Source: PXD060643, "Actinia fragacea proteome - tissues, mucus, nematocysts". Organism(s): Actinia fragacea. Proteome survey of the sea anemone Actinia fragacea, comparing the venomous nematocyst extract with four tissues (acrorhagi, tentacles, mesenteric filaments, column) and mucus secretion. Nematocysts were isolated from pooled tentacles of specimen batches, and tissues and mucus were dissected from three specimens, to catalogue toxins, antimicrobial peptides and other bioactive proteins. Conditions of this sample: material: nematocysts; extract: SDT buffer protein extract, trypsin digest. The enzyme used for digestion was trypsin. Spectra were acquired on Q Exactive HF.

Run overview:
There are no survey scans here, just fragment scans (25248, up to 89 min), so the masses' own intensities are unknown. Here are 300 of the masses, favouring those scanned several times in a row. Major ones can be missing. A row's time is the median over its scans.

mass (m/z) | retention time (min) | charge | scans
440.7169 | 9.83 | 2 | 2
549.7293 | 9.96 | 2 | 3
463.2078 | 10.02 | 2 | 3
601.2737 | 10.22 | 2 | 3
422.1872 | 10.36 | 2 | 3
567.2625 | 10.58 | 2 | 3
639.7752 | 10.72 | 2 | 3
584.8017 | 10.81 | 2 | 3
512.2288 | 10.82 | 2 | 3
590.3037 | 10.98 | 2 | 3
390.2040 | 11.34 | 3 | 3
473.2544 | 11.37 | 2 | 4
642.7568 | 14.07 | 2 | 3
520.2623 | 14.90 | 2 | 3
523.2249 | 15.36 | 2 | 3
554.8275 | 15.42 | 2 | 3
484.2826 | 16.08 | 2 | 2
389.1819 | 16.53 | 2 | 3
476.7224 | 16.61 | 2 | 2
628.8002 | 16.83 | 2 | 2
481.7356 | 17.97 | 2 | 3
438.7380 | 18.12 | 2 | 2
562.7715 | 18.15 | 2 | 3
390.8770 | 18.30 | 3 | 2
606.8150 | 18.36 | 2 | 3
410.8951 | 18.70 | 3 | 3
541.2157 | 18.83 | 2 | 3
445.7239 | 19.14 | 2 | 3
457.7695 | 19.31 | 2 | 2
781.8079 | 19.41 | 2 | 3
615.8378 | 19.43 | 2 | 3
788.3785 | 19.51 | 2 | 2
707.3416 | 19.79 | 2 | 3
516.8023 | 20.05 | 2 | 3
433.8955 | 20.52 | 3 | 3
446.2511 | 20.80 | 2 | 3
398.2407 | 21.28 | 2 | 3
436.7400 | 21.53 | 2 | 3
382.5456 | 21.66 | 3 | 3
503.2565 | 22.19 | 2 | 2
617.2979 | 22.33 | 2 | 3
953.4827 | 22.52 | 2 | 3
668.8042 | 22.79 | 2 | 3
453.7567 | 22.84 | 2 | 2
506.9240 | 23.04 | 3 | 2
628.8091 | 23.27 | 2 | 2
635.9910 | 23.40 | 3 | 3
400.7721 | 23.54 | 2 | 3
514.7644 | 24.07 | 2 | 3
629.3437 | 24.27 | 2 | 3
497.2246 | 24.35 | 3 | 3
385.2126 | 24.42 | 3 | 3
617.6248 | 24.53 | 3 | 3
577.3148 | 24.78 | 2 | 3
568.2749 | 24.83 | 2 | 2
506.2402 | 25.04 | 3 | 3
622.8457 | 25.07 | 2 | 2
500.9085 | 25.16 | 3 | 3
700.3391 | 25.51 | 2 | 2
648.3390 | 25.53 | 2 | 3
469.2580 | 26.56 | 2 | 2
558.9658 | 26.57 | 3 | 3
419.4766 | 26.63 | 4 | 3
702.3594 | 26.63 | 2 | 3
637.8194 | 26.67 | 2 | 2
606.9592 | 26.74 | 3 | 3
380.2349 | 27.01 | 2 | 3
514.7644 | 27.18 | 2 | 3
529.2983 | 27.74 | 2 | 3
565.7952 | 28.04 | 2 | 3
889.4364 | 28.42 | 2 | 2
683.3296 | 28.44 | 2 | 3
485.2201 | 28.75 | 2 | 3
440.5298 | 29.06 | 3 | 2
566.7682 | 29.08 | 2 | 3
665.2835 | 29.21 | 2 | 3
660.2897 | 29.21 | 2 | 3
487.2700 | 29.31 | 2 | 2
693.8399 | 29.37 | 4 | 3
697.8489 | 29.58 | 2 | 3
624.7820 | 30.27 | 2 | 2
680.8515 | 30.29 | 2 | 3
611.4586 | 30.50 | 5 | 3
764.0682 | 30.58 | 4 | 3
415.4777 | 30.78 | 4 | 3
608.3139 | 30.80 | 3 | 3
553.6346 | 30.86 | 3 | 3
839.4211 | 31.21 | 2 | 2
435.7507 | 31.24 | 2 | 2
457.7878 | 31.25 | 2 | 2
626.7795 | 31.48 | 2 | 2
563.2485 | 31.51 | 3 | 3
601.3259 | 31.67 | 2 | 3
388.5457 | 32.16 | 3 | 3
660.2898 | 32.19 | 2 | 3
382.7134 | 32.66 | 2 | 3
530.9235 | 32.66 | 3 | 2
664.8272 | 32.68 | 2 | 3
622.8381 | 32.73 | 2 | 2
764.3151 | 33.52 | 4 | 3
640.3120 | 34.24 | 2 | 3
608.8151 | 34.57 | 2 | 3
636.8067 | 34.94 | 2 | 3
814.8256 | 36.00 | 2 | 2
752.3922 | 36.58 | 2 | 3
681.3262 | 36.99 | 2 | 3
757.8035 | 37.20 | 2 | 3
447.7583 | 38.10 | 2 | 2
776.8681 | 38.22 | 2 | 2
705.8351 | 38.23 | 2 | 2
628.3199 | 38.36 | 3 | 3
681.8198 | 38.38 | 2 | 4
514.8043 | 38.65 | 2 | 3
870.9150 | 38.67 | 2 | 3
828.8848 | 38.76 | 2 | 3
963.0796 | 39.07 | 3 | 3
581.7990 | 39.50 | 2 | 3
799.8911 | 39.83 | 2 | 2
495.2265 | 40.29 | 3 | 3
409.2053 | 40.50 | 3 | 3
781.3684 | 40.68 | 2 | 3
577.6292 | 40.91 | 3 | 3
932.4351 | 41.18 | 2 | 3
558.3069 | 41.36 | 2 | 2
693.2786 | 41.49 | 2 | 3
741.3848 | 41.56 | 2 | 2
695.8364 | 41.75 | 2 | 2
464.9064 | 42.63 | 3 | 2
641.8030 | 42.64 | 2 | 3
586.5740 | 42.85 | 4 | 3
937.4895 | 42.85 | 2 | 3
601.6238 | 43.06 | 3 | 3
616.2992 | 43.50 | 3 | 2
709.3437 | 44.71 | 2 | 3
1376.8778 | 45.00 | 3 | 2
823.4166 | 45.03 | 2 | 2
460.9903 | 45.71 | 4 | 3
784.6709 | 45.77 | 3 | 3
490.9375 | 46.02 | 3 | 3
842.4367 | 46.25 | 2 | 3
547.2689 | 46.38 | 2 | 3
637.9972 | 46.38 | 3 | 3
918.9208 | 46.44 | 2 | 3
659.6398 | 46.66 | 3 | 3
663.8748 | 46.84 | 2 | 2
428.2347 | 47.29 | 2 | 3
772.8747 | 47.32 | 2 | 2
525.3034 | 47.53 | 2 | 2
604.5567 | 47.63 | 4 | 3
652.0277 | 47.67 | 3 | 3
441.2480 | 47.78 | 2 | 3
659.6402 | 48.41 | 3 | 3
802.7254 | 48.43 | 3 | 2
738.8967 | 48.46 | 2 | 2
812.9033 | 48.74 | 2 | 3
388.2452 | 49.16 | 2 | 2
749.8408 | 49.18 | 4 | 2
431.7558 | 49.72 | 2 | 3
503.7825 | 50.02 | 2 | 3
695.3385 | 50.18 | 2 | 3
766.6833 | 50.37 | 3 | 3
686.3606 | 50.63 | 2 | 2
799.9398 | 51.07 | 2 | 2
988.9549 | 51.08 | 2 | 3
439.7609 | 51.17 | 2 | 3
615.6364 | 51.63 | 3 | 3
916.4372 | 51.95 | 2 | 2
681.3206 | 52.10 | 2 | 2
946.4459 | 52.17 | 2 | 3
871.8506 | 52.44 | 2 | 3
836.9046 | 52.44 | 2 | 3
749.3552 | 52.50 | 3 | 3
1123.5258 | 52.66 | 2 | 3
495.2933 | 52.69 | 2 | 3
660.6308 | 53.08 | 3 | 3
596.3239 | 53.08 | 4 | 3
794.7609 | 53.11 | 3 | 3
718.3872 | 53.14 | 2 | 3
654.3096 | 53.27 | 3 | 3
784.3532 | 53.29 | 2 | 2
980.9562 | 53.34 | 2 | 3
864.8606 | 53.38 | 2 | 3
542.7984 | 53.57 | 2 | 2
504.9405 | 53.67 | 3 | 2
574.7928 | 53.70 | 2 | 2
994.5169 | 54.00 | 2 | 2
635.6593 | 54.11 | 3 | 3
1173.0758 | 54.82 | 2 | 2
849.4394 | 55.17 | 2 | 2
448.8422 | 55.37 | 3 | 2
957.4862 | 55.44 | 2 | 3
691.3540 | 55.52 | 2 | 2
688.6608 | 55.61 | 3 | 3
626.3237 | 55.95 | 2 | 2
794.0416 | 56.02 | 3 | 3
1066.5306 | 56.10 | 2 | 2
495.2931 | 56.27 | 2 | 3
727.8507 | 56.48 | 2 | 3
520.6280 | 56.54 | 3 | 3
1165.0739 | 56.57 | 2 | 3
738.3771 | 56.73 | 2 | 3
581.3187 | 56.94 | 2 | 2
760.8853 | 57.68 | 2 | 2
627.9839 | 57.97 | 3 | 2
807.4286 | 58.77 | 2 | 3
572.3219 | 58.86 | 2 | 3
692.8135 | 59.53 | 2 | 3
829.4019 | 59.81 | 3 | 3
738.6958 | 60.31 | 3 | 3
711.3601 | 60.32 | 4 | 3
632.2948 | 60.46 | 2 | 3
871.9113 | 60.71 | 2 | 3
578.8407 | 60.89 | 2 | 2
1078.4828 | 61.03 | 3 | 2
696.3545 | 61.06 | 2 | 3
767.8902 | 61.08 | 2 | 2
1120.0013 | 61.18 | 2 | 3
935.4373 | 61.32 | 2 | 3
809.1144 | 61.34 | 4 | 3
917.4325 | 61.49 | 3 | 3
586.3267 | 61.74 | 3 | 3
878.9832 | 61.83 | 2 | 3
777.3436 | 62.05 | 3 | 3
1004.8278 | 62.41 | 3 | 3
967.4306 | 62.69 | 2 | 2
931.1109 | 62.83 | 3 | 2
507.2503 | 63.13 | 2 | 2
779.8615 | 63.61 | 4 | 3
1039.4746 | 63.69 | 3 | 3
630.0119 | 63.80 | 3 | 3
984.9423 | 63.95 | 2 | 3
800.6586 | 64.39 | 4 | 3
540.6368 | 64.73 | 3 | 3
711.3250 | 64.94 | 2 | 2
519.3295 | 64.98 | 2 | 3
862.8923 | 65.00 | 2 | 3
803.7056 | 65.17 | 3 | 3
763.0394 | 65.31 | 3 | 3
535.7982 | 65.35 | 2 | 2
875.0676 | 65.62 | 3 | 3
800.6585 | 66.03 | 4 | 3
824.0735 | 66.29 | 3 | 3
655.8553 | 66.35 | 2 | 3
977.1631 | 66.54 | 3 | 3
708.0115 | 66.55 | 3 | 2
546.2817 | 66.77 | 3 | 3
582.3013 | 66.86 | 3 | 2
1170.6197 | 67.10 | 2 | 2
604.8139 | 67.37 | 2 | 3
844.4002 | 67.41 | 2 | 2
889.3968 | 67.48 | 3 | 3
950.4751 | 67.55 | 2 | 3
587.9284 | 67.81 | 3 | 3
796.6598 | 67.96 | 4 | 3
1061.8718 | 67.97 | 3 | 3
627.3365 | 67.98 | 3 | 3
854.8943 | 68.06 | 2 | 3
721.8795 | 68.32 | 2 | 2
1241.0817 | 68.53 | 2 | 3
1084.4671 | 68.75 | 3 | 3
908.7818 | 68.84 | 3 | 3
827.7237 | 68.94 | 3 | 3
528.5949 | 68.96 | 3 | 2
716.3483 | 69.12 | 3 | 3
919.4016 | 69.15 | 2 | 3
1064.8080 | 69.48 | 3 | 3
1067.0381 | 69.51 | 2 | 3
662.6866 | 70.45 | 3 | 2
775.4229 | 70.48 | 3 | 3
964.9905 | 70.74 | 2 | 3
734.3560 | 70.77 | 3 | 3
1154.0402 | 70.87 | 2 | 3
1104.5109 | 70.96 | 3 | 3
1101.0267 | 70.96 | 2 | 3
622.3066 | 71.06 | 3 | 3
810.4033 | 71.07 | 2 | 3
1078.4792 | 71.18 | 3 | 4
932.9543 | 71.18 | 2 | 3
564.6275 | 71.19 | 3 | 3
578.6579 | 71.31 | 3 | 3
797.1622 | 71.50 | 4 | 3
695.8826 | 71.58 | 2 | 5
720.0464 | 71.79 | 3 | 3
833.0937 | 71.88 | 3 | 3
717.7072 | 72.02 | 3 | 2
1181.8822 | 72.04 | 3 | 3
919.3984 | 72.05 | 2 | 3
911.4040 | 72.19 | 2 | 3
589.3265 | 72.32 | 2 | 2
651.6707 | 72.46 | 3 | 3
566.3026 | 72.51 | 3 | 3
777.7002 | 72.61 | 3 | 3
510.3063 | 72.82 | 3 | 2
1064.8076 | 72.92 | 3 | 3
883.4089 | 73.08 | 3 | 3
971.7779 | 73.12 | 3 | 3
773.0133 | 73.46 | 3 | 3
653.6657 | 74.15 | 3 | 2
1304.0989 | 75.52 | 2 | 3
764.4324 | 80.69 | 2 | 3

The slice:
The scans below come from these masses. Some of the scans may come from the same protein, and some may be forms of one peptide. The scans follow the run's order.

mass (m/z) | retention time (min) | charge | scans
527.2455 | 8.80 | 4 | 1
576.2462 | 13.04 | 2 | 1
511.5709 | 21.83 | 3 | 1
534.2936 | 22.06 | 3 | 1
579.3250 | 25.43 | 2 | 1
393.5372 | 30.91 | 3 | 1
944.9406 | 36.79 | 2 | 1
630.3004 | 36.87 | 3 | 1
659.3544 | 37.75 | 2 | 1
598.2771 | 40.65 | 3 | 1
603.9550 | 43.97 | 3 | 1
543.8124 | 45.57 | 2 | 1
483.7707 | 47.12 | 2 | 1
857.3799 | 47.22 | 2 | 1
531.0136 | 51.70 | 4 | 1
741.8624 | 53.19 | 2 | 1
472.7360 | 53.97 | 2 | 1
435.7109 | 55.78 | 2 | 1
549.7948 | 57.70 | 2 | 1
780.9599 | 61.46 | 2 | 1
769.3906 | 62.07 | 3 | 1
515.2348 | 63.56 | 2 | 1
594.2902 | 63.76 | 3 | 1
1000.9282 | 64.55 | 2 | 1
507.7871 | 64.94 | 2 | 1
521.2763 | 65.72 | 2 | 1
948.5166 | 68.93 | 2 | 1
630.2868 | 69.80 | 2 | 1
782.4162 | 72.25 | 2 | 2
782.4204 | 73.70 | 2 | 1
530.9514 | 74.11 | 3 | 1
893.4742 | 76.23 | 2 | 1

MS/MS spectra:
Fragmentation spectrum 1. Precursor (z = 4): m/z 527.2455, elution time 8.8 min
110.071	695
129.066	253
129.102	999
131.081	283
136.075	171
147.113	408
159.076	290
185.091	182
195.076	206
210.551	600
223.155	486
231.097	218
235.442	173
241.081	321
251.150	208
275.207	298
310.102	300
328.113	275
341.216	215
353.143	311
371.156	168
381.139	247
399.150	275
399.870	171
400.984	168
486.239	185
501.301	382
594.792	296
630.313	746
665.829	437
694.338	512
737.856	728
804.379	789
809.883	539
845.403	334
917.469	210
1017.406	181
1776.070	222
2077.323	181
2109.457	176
Likeliest peptide: EESAAGSSGAAGREDETPEKK (0.99)
Fragment annotation: 129.066 (int(AG)); 129.102 (y1-18); 131.081 (int(SA-28)); 147.113 (y1); 159.076 (int(SA)); 231.097 (a2); 241.081 (b2-18); 275.207 (y2); 328.113 (b3-18); 399.150 (b4-18); 501.301 (y4); 594.792 (y10^2); 630.313 (y11^2); 665.829 (y12^2); 694.338 (y13^2); 737.856 (y14^2); 809.883 (y16^2); 845.403 (y17^2)

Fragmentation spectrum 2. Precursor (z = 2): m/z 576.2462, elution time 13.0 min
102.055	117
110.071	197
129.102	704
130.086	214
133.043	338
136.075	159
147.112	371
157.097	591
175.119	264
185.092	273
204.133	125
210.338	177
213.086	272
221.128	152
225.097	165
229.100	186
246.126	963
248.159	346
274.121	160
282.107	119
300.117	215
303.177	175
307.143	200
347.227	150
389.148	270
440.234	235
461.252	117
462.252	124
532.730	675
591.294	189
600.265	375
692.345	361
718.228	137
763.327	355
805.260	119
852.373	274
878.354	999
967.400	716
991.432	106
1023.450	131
Likeliest peptide: SPDC(+57.02)TEDVTK (0.99)
Fragment annotation: 102.055 (Imm-E); 129.102 (y1-18); 130.086 (y1-17); 133.043 (Imm-C(cam)); 147.112 (y1); 157.097 (a2); 185.092 (b2); 213.086 (int(PD)); 248.159 (y2); 282.107 (b3-18); 300.117 (b3); 347.227 (y3); 462.252 (y4); 532.730 (y9^2); 591.294 (y5); 692.345 (y6); 718.228 (int(PDC(+57.02)TED)); 805.260 (b7); 852.373 (y7); 967.400 (y8)

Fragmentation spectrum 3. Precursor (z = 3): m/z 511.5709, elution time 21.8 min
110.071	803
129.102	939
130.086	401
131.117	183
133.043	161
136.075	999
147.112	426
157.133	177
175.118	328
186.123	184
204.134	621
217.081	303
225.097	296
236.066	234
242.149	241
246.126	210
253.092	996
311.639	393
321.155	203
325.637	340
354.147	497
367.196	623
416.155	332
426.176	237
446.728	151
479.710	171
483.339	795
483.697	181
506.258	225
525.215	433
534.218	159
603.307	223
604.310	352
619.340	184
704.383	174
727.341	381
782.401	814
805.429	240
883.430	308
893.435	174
Likeliest peptide: DHYPHGVC(+57.02)TVYGK (0.99)
Fragment annotation: 110.071 (Imm-H); 129.102 (y1-18); 130.086 (y1-17); 133.043 (Imm-C(cam)); 136.075 (Imm-Y); 147.112 (y1); 186.123 (y2-18); 204.134 (y2); 225.097 (a2); 253.092 (b2); 325.637 (b5^2); 354.147 (b6^2); 367.196 (y3); 416.155 (b3); 483.697 (b8^2); 525.215 (b9-18^2); 534.218 (b9^2); 727.341 (y6); 883.430 (y8)

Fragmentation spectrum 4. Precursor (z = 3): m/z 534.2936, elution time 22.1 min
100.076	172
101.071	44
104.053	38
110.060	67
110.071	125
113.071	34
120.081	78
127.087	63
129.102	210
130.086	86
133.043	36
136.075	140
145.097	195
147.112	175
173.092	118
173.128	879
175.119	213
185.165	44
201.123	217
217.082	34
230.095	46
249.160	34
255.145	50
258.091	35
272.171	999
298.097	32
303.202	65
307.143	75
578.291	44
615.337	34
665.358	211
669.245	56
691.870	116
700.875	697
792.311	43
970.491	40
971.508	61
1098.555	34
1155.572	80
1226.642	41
Likeliest peptide: unidentified

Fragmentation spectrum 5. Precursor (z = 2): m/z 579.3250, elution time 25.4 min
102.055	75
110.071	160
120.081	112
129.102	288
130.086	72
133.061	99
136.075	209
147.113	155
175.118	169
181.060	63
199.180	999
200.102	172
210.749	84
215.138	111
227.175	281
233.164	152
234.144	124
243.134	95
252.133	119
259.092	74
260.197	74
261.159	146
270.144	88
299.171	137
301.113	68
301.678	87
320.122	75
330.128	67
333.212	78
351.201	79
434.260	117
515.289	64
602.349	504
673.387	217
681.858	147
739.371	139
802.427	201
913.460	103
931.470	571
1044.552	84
Likeliest peptide: IIEEAPATVSK (0.99)
Fragment annotation: 102.055 (Imm-E); 129.102 (y1-18); 130.086 (y1-17); 147.113 (y1); 199.180 (a2); 215.138 (int(IE-28)); 227.175 (b2); 234.144 (y2); 243.134 (int(IE)); 252.133 (int(PAT-18)); 259.092 (int(EE)); 270.144 (int(PAT)); 301.678 (y6^2); 330.128 (int(EEA)); 333.212 (y3); 434.260 (y4); 602.349 (y6); 673.387 (y7); 802.427 (y8); 913.460 (y9-18); 931.470 (y9); 1044.552 (y10)

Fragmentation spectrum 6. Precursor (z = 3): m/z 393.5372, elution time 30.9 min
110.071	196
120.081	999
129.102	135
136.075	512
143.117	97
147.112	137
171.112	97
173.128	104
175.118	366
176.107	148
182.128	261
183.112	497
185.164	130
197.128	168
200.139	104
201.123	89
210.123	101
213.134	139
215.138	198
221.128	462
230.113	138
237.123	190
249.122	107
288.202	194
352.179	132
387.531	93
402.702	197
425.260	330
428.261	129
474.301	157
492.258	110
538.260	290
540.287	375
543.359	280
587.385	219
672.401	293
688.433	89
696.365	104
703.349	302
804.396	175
Likeliest peptide: QVFTYDHLR (0.99)
Fragment annotation: 110.071 (Imm-H); 120.081 (Imm-F); 136.075 (Imm-Y); 175.118 (y1); 200.139 (a2); 210.123 (b2-18); 213.134 (y3^2); 221.128 (int(FT-28)); 249.122 (int(FT)); 288.202 (y2); 352.179 (y5^2); 387.531 (parent-18^3); 402.702 (y6^2); 425.260 (y3); 540.287 (y4); 703.349 (y5); 804.396 (y6)

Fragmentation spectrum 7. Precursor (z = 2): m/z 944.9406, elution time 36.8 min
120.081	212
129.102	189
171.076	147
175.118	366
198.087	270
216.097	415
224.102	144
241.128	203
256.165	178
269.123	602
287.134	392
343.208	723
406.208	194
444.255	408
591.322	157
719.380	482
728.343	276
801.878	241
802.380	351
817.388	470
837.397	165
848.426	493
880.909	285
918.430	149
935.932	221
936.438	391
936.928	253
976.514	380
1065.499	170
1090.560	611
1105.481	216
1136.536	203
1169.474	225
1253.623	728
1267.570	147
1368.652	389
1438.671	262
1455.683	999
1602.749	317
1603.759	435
Likeliest peptide: GASAFSDYNKEQFTPAR (0.99)
Fragment annotation: 120.081 (Imm-F); 175.118 (y1); 198.087 (b3-18); 216.097 (b3); 269.123 (b4-18); 287.134 (b4); 343.208 (y3); 406.208 (int(YNK)); 444.255 (y4); 591.322 (y5); 719.380 (y6); 728.343 (y12^2); 801.878 (y13^2); 802.380 (y13^2 isotope); 837.397 (y14^2); 848.426 (y7); 880.909 (y15^2); 935.932 (parent-18^2); 936.438 (parent-18^2 isotope); 976.514 (y8); 1090.560 (y9); 1253.623 (y10); 1368.652 (y11); 1455.683 (y12); 1602.749 (y13); 1603.759 (y13 isotope)

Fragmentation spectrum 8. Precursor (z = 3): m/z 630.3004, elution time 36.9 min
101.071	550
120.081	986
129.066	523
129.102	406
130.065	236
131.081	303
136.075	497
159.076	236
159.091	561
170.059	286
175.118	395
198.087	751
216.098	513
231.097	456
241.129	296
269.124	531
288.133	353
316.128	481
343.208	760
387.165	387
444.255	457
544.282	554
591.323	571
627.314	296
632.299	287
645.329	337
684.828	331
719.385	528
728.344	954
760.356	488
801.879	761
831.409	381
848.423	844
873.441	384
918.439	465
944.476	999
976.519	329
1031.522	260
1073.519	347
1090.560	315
The same neutral mass as scan 7, in a different charge state and at about the same time. The peaks in common include that scan's y4, y5, y6, y7, y8, y9, y12^2 and y13^2.
Likeliest peptide: GASAFSDYNKEQFTPAR (0.99)
Fragment annotation: 101.071 (a2); 120.081 (Imm-F); 129.066 (b2); 131.081 (int(AS-28)); 136.075 (Imm-Y); 159.076 (int(AS)); 175.118 (y1); 198.087 (b3-18); 216.098 (b3); 269.124 (b4-18); 343.208 (y3); 444.255 (y4); 591.323 (y5); 627.314 (y10^2); 684.828 (y11^2); 719.385 (y6); 728.344 (y12^2); 801.879 (y13^2); 848.423 (y7); 976.519 (y8); 1090.560 (y9)

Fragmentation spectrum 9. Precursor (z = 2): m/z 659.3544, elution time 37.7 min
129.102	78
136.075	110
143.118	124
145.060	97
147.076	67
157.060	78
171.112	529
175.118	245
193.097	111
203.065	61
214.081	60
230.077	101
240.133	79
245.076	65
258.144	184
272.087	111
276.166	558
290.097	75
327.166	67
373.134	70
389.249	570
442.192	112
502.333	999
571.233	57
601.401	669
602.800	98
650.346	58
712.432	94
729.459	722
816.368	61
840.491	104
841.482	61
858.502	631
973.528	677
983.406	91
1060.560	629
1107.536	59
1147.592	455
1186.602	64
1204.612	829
Likeliest peptide: LGSSDEQVLITR (0.99)
Fragment annotation: 143.118 (a2); 145.060 (int(GS)); 171.112 (b2); 175.118 (y1); 203.065 (int(SD)); 240.133 (b3-18); 245.076 (int(DE)); 258.144 (b3); 272.087 (int(SSD-18)); 276.166 (y2); 290.097 (int(SSD)); 327.166 (b4-18); 373.134 (int(DEQ)); 389.249 (y3); 442.192 (b5-18); 502.333 (y4); 571.233 (b6-18); 601.401 (y5); 650.346 (parent-18^2); 712.432 (y6-17); 729.459 (y6); 816.368 (b8); 840.491 (y7-18); 841.482 (y7-17); 858.502 (y7); 973.528 (y8); 1060.560 (y9); 1147.592 (y10); 1186.602 (y11-18); 1204.612 (y11)

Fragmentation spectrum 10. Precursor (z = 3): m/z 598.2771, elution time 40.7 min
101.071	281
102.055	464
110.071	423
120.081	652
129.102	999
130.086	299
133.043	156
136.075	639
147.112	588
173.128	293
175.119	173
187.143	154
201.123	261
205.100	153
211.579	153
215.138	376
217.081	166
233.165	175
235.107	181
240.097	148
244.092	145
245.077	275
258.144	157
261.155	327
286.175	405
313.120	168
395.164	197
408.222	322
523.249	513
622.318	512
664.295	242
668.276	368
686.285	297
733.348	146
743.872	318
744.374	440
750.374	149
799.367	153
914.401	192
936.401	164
Likeliest peptide: EQHFSGIDEQVDFNK (0.99)
Fragment annotation: 101.071 (Imm-Q); 102.055 (a1); 110.071 (Imm-H); 120.081 (Imm-F); 129.102 (y1-18); 130.086 (y1-17); 147.112 (y1); 217.081 (int(DE-28)); 235.107 (int(FS)); 240.097 (b2-18); 245.077 (int(DE)); 258.144 (int(SGI)); 261.155 (y2); 395.164 (b3); 408.222 (y3); 523.249 (y4); 622.318 (y5); 668.276 (b6-18); 686.285 (b6); 733.348 (y6-17); 750.374 (y6); 799.367 (b7); 914.401 (b8)

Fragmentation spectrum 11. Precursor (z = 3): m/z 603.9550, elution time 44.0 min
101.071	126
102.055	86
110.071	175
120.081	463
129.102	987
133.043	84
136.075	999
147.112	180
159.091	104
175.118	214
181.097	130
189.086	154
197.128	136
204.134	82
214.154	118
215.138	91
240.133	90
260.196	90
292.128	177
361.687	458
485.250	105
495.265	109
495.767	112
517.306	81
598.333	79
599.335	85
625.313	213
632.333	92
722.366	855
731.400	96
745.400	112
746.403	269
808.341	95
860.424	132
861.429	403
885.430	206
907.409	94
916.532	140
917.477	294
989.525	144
Likeliest peptide: QLGGC(+57.02)YFVYPGAAHNR (0.90)
Fragment annotation: 101.071 (a1); 110.071 (Imm-H); 120.081 (Imm-F); 133.043 (Imm-C(cam)); 136.075 (Imm-Y); 175.118 (y1); 214.154 (a2); 361.687 (y7^2); 625.313 (y6); 722.366 (y7); 808.341 (b7-18); 885.430 (y8); 907.409 (b8-18)

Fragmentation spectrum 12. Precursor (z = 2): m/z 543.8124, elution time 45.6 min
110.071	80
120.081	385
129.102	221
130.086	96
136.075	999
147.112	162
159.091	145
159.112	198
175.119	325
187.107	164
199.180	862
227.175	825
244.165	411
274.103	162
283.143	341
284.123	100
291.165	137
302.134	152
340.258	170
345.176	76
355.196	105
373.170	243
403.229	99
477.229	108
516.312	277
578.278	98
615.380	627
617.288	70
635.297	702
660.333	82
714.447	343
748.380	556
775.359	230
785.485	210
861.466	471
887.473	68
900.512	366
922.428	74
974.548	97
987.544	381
Likeliest peptide: VSDAVVLLDR (0.99)
Fragment annotation: 159.112 (a2); 175.119 (y1); 187.107 (b2); 274.103 (int(SDA)); 284.123 (b3-18); 302.134 (b3); 345.176 (a4); 373.170 (b4); 403.229 (y3); 516.312 (y4); 615.380 (y5); 714.447 (y6); 785.485 (y7); 900.512 (y8); 987.544 (y9)

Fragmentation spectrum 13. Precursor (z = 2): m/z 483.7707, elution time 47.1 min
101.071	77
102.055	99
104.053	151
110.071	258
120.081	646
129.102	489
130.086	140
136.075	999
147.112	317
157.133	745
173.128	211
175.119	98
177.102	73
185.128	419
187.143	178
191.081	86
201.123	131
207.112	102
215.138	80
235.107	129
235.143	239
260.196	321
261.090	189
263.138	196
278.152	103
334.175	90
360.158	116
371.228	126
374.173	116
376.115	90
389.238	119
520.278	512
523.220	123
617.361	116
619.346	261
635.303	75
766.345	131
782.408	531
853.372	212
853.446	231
Likeliest peptide: LAYVMELK (0.99)
Fragment annotation: 102.055 (Imm-E); 104.053 (Imm-M); 129.102 (y1-18); 130.086 (y1-17); 136.075 (Imm-Y); 147.112 (y1); 157.133 (a2); 185.128 (b2); 207.112 (int(AY-28)); 235.107 (int(AY)); 235.143 (int(YV-28)); 260.196 (y2); 261.090 (int(ME)); 263.138 (int(YV)); 334.175 (int(AYV)); 360.158 (int(VME)); 371.228 (y3-18); 374.173 (int(MEL)); 389.238 (y3); 520.278 (y4); 523.220 (int(YVME)); 619.346 (y5); 782.408 (y6); 853.446 (y7)

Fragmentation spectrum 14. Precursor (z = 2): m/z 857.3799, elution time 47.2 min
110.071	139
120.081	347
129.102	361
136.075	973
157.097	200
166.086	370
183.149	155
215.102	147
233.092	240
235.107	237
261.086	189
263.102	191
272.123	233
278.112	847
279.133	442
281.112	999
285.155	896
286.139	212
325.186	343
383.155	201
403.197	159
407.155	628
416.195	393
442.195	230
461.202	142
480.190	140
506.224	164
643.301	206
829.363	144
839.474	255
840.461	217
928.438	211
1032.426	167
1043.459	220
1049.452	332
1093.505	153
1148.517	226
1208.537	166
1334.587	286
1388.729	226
Likeliest peptide: YNEVDNKGEVEGVDF (0.99)
Fragment annotation: 120.081 (Imm-F); 129.102 (int(GV-28)); 136.075 (Imm-Y); 157.097 (int(GV)); 166.086 (y1); 215.102 (int(VD)); 261.086 (b2-17); 263.102 (y2-18); 272.123 (int(GVD)); 278.112 (b2); 281.112 (y2); 286.139 (int(GEV)); 407.155 (b3); 506.224 (b4); 1032.426 (b9-17); 1049.452 (b9); 1093.505 (y10); 1148.517 (b10); 1208.537 (y11); 1334.587 (b12)

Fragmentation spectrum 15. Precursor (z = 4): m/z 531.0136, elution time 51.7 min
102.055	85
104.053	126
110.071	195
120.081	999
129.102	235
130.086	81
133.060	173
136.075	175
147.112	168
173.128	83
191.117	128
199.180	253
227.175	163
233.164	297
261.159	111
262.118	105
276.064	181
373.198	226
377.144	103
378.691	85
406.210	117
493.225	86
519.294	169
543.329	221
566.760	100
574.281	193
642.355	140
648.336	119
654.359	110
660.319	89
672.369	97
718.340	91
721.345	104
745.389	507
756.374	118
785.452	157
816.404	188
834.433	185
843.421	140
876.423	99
Likeliest peptide: IFNDPVHGHVEMPELC(+57.02)VK (0.99)
Fragment annotation: 102.055 (Imm-E); 104.053 (Imm-M); 110.071 (Imm-H); 120.081 (Imm-F); 129.102 (y1-18); 130.086 (y1-17); 147.112 (y1); 233.164 (a2); 261.159 (b2); 262.118 (int(FN)); 373.198 (y6^2); 377.144 (int(FND)); 406.210 (y3); 519.294 (y4); 648.336 (y5); 718.340 (y12^2); 745.389 (y6); 816.404 (y14^2); 876.423 (y7)

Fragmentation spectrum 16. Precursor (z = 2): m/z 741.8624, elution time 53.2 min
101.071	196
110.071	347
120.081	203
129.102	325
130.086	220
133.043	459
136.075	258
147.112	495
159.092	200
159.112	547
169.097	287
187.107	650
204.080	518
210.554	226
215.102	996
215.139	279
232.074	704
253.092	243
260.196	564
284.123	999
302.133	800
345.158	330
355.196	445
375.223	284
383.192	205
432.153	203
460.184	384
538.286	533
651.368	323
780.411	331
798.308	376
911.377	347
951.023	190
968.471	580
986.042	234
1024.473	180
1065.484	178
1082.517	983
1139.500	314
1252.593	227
Likeliest peptide: VDSVNGMEIYDIK (0.99)
Fragment annotation: 129.102 (y1-18); 130.086 (y1-17); 136.075 (Imm-Y); 147.112 (y1); 187.107 (a2); 215.102 (b2); 260.196 (y2); 284.123 (b3-18); 302.133 (b3); 375.223 (y3); 383.192 (b4-18); 432.153 (int(NGME)); 538.286 (y4); 651.368 (y5); 780.411 (y6); 968.471 (y8); 1065.484 (y9-17); 1082.517 (y9)

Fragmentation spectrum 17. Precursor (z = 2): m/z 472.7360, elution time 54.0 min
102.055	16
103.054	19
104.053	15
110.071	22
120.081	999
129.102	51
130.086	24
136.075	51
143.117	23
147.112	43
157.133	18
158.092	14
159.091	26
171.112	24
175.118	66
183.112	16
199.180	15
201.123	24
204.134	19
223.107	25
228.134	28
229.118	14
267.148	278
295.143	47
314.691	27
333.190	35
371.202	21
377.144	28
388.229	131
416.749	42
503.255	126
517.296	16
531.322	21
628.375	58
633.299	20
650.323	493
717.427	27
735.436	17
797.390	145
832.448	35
Likeliest peptide: FFFDNVR (0.99)
Fragment annotation: 120.081 (Imm-F); 158.092 (y1-17); 175.118 (y1); 267.148 (a2); 295.143 (b2); 371.202 (y3-17); 377.144 (int(FDN)); 388.229 (y3); 503.255 (y4); 633.299 (y5-17); 650.323 (y5); 797.390 (y6)

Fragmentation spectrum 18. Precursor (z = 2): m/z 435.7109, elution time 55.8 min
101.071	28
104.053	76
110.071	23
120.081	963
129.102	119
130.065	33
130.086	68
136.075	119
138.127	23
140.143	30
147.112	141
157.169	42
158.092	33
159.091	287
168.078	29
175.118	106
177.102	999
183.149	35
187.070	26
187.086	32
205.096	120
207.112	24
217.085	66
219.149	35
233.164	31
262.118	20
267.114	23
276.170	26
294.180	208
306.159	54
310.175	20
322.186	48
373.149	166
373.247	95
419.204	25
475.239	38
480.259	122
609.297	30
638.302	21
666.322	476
Likeliest peptide: GFGEWFK (0.99)
Fragment annotation: 120.081 (Imm-F); 129.102 (y1-18); 130.086 (y1-17); 147.112 (y1); 159.091 (Imm-W); 177.102 (a2); 187.070 (int(GE)); 187.086 (b2-18); 205.096 (b2); 262.118 (b3); 276.170 (y2-18); 294.180 (y2); 373.149 (b4-18); 480.259 (y3); 609.297 (y4); 666.322 (y5)

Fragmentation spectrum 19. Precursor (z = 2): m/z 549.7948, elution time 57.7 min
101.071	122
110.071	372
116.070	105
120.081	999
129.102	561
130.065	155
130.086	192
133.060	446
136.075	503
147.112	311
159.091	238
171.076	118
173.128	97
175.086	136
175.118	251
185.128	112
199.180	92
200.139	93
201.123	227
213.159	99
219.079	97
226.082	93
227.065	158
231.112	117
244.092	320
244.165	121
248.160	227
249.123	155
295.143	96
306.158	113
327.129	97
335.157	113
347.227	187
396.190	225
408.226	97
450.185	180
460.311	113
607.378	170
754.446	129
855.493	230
Likeliest peptide: DQTFFLVTK (0.99)
Fragment annotation: 101.071 (Imm-Q); 120.081 (Imm-F); 129.102 (y1-18); 130.086 (y1-17); 147.112 (y1); 226.082 (b2-18); 227.065 (b2-17); 244.092 (b2); 248.160 (y2); 327.129 (b3-18); 347.227 (y3); 396.190 (int(TFF)); 408.226 (int(FFL)); 460.311 (y4); 607.378 (y5); 754.446 (y6); 855.493 (y7)

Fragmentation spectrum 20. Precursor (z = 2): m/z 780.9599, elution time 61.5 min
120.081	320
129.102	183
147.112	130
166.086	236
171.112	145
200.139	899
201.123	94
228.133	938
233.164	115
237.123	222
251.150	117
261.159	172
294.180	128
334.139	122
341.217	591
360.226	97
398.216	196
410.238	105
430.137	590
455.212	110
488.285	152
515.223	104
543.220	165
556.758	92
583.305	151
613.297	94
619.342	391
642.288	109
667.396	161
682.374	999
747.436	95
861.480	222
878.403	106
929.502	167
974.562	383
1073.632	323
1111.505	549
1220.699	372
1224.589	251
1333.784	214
Likeliest peptide: NILFVINKPEVFK (0.99)
Fragment annotation: 120.081 (Imm-F); 129.102 (y1-18); 147.112 (y1); 200.139 (a2); 228.133 (b2); 233.164 (int(LF-28)); 261.159 (int(LF)); 294.180 (y2); 341.217 (b3); 360.226 (int(LFV)); 488.285 (b4); 619.342 (y5); 667.396 (y11^2); 747.436 (y6); 861.480 (y7); 974.562 (y8); 1073.632 (y9); 1220.699 (y10); 1333.784 (y11)

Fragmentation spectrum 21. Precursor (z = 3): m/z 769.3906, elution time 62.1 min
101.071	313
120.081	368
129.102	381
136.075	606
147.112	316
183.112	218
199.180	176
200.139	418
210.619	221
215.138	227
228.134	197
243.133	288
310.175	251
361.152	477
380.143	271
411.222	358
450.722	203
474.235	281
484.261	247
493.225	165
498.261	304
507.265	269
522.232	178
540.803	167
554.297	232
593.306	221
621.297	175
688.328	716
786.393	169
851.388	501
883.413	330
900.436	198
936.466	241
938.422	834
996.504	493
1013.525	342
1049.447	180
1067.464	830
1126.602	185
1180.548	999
Likeliest peptide: QVTDKVNDLILESYGGYTYK (0.99)
Fragment annotation: 101.071 (a1); 129.102 (y1-18); 136.075 (Imm-Y); 147.112 (y1); 200.139 (a2); 215.138 (int(LE-28)); 228.134 (b2); 243.133 (int(LE)); 310.175 (y2); 380.143 (int(ESY)); 411.222 (y3); 450.722 (b8^2); 493.225 (int(LESY)); 498.261 (b9-18^2); 507.265 (b9^2); 688.328 (y6); 851.388 (y7); 883.413 (b8-17); 900.436 (b8); 938.422 (y8); 996.504 (b9-17); 1013.525 (b9); 1049.447 (y9-18); 1067.464 (y9); 1126.602 (b10); 1180.548 (y10)

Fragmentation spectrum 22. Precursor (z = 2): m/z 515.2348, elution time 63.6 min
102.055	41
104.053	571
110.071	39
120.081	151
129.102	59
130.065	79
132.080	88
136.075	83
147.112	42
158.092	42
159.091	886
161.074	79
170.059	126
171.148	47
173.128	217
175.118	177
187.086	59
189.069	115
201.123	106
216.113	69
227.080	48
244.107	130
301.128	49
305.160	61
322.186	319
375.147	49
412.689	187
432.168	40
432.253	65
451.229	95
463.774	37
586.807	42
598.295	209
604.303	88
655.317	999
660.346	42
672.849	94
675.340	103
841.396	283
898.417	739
Likeliest peptide: MGWGFEFR (0.99)
Fragment annotation: 102.055 (Imm-E); 104.053 (Imm-M); 120.081 (Imm-F); 158.092 (y1-17); 159.091 (Imm-W); 161.074 (a2); 175.118 (y1); 189.069 (b2); 216.113 (int(GW-28)); 244.107 (int(GW)); 301.128 (int(GWG)); 305.160 (y2-17); 322.186 (y2); 375.147 (b3); 412.689 (y6-17^2); 432.168 (b4); 451.229 (y3); 598.295 (y4); 655.317 (y5); 841.396 (y6); 898.417 (y7)

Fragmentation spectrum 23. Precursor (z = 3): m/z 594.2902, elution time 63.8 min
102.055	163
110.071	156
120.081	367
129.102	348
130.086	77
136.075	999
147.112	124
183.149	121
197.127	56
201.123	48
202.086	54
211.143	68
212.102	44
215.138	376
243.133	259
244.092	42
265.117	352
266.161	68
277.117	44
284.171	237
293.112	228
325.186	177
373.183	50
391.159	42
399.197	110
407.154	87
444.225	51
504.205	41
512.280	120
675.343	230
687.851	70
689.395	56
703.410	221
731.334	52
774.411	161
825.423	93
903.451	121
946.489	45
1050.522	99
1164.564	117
Likeliest peptide: YENPLNFEVYIN(+0.98)HK (0.99)
Fragment annotation: 102.055 (Imm-E); 110.071 (Imm-H); 120.081 (Imm-F); 129.102 (y1-18); 130.086 (y1-17); 136.075 (Imm-Y); 147.112 (y1); 183.149 (int(PL-28)); 211.143 (int(PL)); 212.102 (int(NP)); 244.092 (int(EN)); 265.117 (a2); 266.161 (y2-18); 277.117 (int(FE)); 284.171 (y2); 293.112 (b2); 325.186 (int(NPL)); 391.159 (int(NFE)); 399.197 (y3); 407.154 (b3); 504.205 (b4); 512.280 (y4); 675.343 (y5); 687.851 (y11^2); 731.334 (b6); 774.411 (y6); 903.451 (y7); 1050.522 (y8); 1164.564 (y9)

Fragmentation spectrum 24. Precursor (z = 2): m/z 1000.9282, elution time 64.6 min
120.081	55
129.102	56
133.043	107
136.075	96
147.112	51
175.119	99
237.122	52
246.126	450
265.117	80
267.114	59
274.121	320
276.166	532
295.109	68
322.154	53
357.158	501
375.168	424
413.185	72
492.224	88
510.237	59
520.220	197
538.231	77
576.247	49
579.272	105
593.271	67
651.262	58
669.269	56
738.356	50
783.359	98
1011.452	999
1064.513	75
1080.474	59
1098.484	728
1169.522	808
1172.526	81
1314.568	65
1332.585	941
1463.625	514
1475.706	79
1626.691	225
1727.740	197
Likeliest peptide: C(+57.02)LTYMYASPMGFTSDTR (0.99)
Fragment annotation: 120.081 (Imm-F); 133.043 (a1); 136.075 (Imm-Y); 175.119 (y1); 237.122 (int(TY-28)); 246.126 (a2); 265.117 (int(TY)); 267.114 (int(YM-28)); 274.121 (b2); 276.166 (y2); 295.109 (int(YM)); 357.158 (b3-18); 375.168 (b3); 510.237 (a4); 520.220 (b4-18); 538.231 (b4); 579.272 (y5); 651.262 (b5-18); 669.269 (b5); 783.359 (y7); 1011.452 (y9); 1080.474 (y10-18); 1098.484 (y10); 1169.522 (y11); 1314.568 (y12-18); 1332.585 (y12); 1463.625 (y13); 1626.691 (y14); 1727.740 (y15)

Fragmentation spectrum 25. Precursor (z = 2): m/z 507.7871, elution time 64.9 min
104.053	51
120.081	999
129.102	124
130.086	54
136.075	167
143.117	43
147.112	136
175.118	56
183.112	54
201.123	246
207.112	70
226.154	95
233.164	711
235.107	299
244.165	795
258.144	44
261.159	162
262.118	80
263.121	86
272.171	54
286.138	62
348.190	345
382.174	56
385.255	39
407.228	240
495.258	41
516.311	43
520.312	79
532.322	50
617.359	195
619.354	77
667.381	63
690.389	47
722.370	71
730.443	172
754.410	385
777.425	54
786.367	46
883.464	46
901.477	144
Likeliest peptide: LFSFLYPK (0.99)
Fragment annotation: 120.081 (Imm-F); 129.102 (y1-18); 130.086 (y1-17); 136.075 (Imm-Y); 147.112 (y1); 207.112 (int(FS-28)); 226.154 (y2-18); 233.164 (a2); 235.107 (int(FS)); 244.165 (y2); 261.159 (b2); 348.190 (b3); 382.174 (int(FSF)); 407.228 (y3); 495.258 (b4); 520.312 (y4); 667.381 (y5); 754.410 (y6); 883.464 (y7-18); 901.477 (y7)

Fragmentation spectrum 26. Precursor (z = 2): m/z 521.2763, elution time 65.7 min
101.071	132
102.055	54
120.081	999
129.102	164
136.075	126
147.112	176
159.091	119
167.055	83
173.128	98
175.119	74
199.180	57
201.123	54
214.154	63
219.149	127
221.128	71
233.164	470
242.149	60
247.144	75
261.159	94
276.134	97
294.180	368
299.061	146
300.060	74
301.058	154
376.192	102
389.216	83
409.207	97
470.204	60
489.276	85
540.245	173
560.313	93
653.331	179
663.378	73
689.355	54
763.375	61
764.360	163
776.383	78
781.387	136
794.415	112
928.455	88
Likeliest peptide: LFQIMDFK (0.99)
Fragment annotation: 101.071 (Imm-Q); 120.081 (Imm-F); 129.102 (y1-18); 147.112 (y1); 214.154 (int(QI-28)); 233.164 (a2); 242.149 (int(QI)); 261.159 (b2); 276.134 (int(FQ)); 294.180 (y2); 389.216 (b3); 409.207 (y3); 540.245 (y4); 653.331 (y5); 763.375 (y6-18); 764.360 (y6-17); 781.387 (y6); 928.455 (y7)

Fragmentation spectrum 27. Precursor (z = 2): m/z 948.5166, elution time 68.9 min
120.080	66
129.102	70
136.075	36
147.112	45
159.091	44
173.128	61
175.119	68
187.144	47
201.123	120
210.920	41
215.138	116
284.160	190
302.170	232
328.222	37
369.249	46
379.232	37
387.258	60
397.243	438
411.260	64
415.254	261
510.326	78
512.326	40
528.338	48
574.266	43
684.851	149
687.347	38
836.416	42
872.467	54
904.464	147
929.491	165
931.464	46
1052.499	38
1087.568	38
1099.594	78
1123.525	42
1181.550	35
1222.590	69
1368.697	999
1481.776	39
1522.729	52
Likeliest peptide: not identified

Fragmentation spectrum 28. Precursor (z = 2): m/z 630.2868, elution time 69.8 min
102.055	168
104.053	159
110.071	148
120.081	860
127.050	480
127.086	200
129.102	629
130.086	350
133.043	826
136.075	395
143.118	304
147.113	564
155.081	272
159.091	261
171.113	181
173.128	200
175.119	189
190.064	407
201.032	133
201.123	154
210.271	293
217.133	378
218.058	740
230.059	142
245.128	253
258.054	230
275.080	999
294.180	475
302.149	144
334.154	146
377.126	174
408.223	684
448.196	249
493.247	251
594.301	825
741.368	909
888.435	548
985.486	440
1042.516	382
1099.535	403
Likeliest peptide: C(+57.02)GGPFFWNFK (0.99)
Fragment annotation: 120.081 (Imm-F); 127.086 (int(GP-28)); 129.102 (y1-18); 130.086 (y1-17); 133.043 (a1); 147.113 (y1); 155.081 (int(GP)); 159.091 (Imm-W); 190.064 (a2); 217.133 (int(PF-28)); 218.058 (b2); 245.128 (int(PF)); 275.080 (b3); 294.180 (y2); 302.149 (int(GPF)); 334.154 (int(FW)); 408.223 (y3); 448.196 (int(FWN)); 493.247 (y7^2); 594.301 (y4); 741.368 (y5); 888.435 (y6); 985.486 (y7); 1042.516 (y8); 1099.535 (y9)

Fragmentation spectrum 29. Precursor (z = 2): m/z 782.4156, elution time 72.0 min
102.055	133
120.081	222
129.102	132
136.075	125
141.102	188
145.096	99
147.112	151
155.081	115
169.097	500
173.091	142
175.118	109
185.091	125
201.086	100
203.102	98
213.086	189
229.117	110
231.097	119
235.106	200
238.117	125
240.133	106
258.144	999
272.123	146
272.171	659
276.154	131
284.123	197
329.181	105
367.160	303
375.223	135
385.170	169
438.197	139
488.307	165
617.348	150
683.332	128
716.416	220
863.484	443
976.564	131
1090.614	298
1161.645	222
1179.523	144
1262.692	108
Likeliest peptide: ETATANLFVEIVEK (0.99)
Fragment annotation: 102.055 (a1); 120.081 (Imm-F); 129.102 (y1-18); 145.096 (int(TA-28)); 147.112 (y1); 155.081 (int(TA-18)); 173.091 (int(TA)); 203.102 (a2); 213.086 (b2-18); 229.117 (int(VE)); 231.097 (b2); 258.144 (y2-18); 276.154 (y2); 284.123 (b3-18); 375.223 (y3); 385.170 (b4-18); 488.307 (y4); 617.348 (y5); 683.332 (b7-18); 716.416 (y6); 863.484 (y7); 976.564 (y8); 1090.614 (y9); 1161.645 (y10); 1262.692 (y11)

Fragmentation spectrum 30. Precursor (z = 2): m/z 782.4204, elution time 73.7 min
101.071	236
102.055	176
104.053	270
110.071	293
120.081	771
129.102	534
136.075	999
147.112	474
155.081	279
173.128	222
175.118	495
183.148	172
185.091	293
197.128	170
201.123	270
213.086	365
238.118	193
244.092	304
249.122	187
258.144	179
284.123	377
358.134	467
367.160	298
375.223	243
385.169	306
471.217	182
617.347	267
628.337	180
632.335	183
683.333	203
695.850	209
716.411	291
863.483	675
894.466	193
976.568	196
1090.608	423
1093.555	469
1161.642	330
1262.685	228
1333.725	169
Same precursor as scan 29, but 2 min later. The peaks in common include that scan's y3, y5, y6, y7, y8, y9, y10 and y11.
Likeliest peptide: ETATANLFVEIVEK (0.99)
Fragment annotation: 102.055 (a1); 120.081 (Imm-F); 129.102 (y1-18); 147.112 (y1); 213.086 (b2-18); 258.144 (y2-18); 284.123 (b3-18); 375.223 (y3); 385.169 (b4-18); 617.347 (y5); 683.333 (b7-18); 716.411 (y6); 863.483 (y7); 976.568 (y8); 1090.608 (y9); 1161.642 (y10); 1262.685 (y11); 1333.725 (y12)

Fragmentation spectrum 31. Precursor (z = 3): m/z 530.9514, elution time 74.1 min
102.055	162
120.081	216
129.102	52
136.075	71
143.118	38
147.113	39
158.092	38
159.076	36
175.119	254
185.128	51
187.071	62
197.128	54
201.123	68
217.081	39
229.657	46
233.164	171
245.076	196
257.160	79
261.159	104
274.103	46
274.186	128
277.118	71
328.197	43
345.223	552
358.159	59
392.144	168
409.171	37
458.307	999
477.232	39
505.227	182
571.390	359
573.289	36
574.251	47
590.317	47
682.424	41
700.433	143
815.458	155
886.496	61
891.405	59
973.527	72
Likeliest peptide: IFEDLSADEILAVR (0.99)
Fragment annotation: 102.055 (Imm-E); 120.081 (Imm-F); 158.092 (y1-17); 159.076 (int(SA)); 175.119 (y1); 185.128 (int(LA)); 187.071 (int(AD)); 201.123 (int(LS)); 217.081 (int(ED-28)); 229.657 (y4^2); 233.164 (a2); 245.076 (int(ED)); 257.160 (y2-17); 261.159 (b2); 274.103 (int(SAD)); 274.186 (y2); 277.118 (int(FE)); 328.197 (y3-17); 345.223 (y3); 358.159 (int(EDL)); 392.144 (int(FED)); 458.307 (y4); 477.232 (a4); 505.227 (b4); 571.390 (y5); 682.424 (y6-18); 700.433 (y6); 815.458 (y7); 886.496 (y8); 891.405 (b8); 973.527 (y9)

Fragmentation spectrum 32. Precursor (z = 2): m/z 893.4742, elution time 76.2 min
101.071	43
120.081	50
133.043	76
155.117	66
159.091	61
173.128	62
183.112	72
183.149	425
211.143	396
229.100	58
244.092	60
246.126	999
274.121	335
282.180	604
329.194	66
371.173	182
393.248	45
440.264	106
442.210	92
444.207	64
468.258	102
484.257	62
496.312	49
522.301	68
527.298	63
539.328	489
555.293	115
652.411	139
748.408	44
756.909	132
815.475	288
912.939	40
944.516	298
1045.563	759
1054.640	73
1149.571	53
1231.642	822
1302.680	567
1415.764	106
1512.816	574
Likeliest peptide: C(+57.02)LPLAWTEYLPLGPR (0.99)
Fragment annotation: 133.043 (a1); 159.091 (Imm-W); 183.149 (int(LP-28)); 211.143 (int(LP)); 246.126 (a2); 274.121 (b2); 282.180 (int(PLA)); 329.194 (y3); 371.173 (b3); 468.258 (int(PLAW)); 484.257 (b4); 522.301 (y5-17); 527.298 (a5); 539.328 (y5); 555.293 (b5); 652.411 (y6); 756.909 (y13^2); 815.475 (y7); 944.516 (y8); 1045.563 (y9); 1231.642 (y10); 1302.680 (y11); 1415.764 (y12); 1512.816 (y13)

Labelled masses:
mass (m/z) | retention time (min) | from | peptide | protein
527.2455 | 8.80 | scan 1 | EESAAGSSGAAGREDETPEKK | Deoxynucleoside triphosphate triphosphohydrolase SAMHD1-like (A0A6P8IA25)
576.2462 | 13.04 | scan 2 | SPDC(+57.02)TEDVTK | Metabotropic glutamate receptor 8-like (A0A6P8I172)
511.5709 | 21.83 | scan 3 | DHYPHGVC(+57.02)TVYGK | F-actin-capping protein subunit alpha (A0A6P8JA57)
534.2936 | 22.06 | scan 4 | unknown | -
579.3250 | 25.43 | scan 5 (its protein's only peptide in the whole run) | IIEEAPATVSK | Acetyl-CoA carboxylase-like (A0A6P8IRL6) (rests on one peptide)
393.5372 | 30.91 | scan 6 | QVFTYDHLR | F-actin-capping protein subunit alpha (A0A6P8JA57)
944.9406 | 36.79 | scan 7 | GASAFSDYNKEQFTPAR | F-actin-capping protein subunit alpha (A0A6P8JA57)
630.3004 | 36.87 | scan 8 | GASAFSDYNKEQFTPAR | F-actin-capping protein subunit alpha (A0A6P8JA57)
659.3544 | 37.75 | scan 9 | LGSSDEQVLITR | F-actin-capping protein subunit alpha (A0A6P8JA57)
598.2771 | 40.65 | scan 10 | EQHFSGIDEQVDFNK | Uncharacterized protein LOC116303322 (A0A6P8IPC8)
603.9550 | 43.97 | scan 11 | QLGGC(+57.02)YFVYPGAAHNR | Deoxynucleoside triphosphate triphosphohydrolase SAMHD1-like (A0A6P8IA25)
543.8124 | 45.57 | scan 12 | VSDAVVLLDR | Uridine 5'-monophosphate synthase (A0A6P8HD47)
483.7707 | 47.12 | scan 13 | LAYVMELK | Glutamate dehydrogenase (A0A6P8IK58)
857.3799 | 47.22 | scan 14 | YNEVDNKGEVEGVDF | Acyl-coenzyme A oxidase (A0A6P8HFP9)
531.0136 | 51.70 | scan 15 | IFNDPVHGHVEMPELC(+57.02)VK | Deoxynucleoside triphosphate triphosphohydrolase SAMHD1-like (A0A6P8IA25)
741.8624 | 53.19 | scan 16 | VDSVNGMEIYDIK | Amine oxidase (A0A6P8J5B0)
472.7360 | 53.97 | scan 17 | FFFDNVR | Acyl-coenzyme A oxidase (A0A6P8HFP9)
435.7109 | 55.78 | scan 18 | GFGEWFK | Deoxynucleoside triphosphate triphosphohydrolase SAMHD1-like (A0A6P8IA25)
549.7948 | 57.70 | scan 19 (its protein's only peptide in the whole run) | DQTFFLVTK | DNA repair protein XRCC4-like (A0A6P8HX45) (rests on one peptide)
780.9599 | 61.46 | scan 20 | NILFVINKPEVFK | Nascent polypeptide-associated complex subunit alpha-like (A0A6P8ICY4)
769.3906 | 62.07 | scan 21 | QVTDKVNDLILESYGGYTYK | Amine oxidase (A0A6P8J5B0)
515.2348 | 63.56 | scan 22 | MGWGFEFR | Amine oxidase (A0A6P8J5B0)
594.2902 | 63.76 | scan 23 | YENPLNFEVYIN(+0.98)HK | Amine oxidase (A0A6P8J5B0)
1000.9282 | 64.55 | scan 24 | C(+57.02)LTYMYASPMGFTSDTR | Amine oxidase (A0A6P8J5B0)
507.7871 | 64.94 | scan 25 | LFSFLYPK | Uncharacterized protein LOC116291504 (A0A6P8HPF1)
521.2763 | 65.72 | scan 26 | LFQIMDFK | Uridine 5'-monophosphate synthase (A0A6P8HD47)
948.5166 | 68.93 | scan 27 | unknown | -
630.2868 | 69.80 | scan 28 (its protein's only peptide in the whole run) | C(+57.02)GGPFFWNFK | LOW QUALITY PROTEIN: WD repeat and FYVE domain-containing protein 2-like (A0A6P8J6Y1) (rests on one peptide)
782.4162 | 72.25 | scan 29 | ETATANLFVEIVEK | F-actin-capping protein subunit alpha (A0A6P8JA57)
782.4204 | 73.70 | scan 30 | ETATANLFVEIVEK | F-actin-capping protein subunit alpha (A0A6P8JA57)
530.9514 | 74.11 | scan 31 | IFEDLSADEILAVR | Amine oxidase (A0A6P8J5B0)
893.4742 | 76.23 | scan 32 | C(+57.02)LPLAWTEYLPLGPR | Uncharacterized protein LOC116303322 (A0A6P8IPC8)

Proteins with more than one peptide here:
- Scans 1, 11, 15 and 18: 4 peptides of Deoxynucleoside triphosphate triphosphohydrolase SAMHD1-like (LOC116299490, A0A6P8IA25, Actinia tenebrosa). These scans cover residues 9-26, 41-56, 456-462 and 469-489 of its 509 residues.
- Scans 3, 6, 7, 8, 9, 29 and 30: 5 peptides of F-actin-capping protein subunit alpha (LOC116307558, A0A6P8JA57, Actinia tenebrosa). These scans cover residues 50-78, 94-102, 134-146 and 224-237 of its 289 residues.
- Scans 10 and 32: 2 peptides of Uncharacterized protein LOC116303322 (LOC116303322, A0A6P8IPC8, Actinia tenebrosa). These scans cover residues 145-159 and 164-178 of its 194 residues.
- Scans 12 and 26: 2 peptides of Uridine 5'-monophosphate synthase (LOC116291302, A0A6P8HD47, Actinia tenebrosa). These scans cover residues 143-152 and 235-242 of its 471 residues.
- Scans 14 and 17: 2 peptides of Acyl-coenzyme A oxidase (LOC116288718, A0A6P8HFP9, Actinia tenebrosa). These scans cover residues 301-307 and 674-688 of its 688 residues.
- Scans 16, 21, 22, 23, 24 and 31: 6 peptides of Amine oxidase (LOC116308551, A0A6P8J5B0, Actinia tenebrosa). These scans cover residues 85-98, 214-233, 240-256, 270-283 and 370-390 of its 801 residues.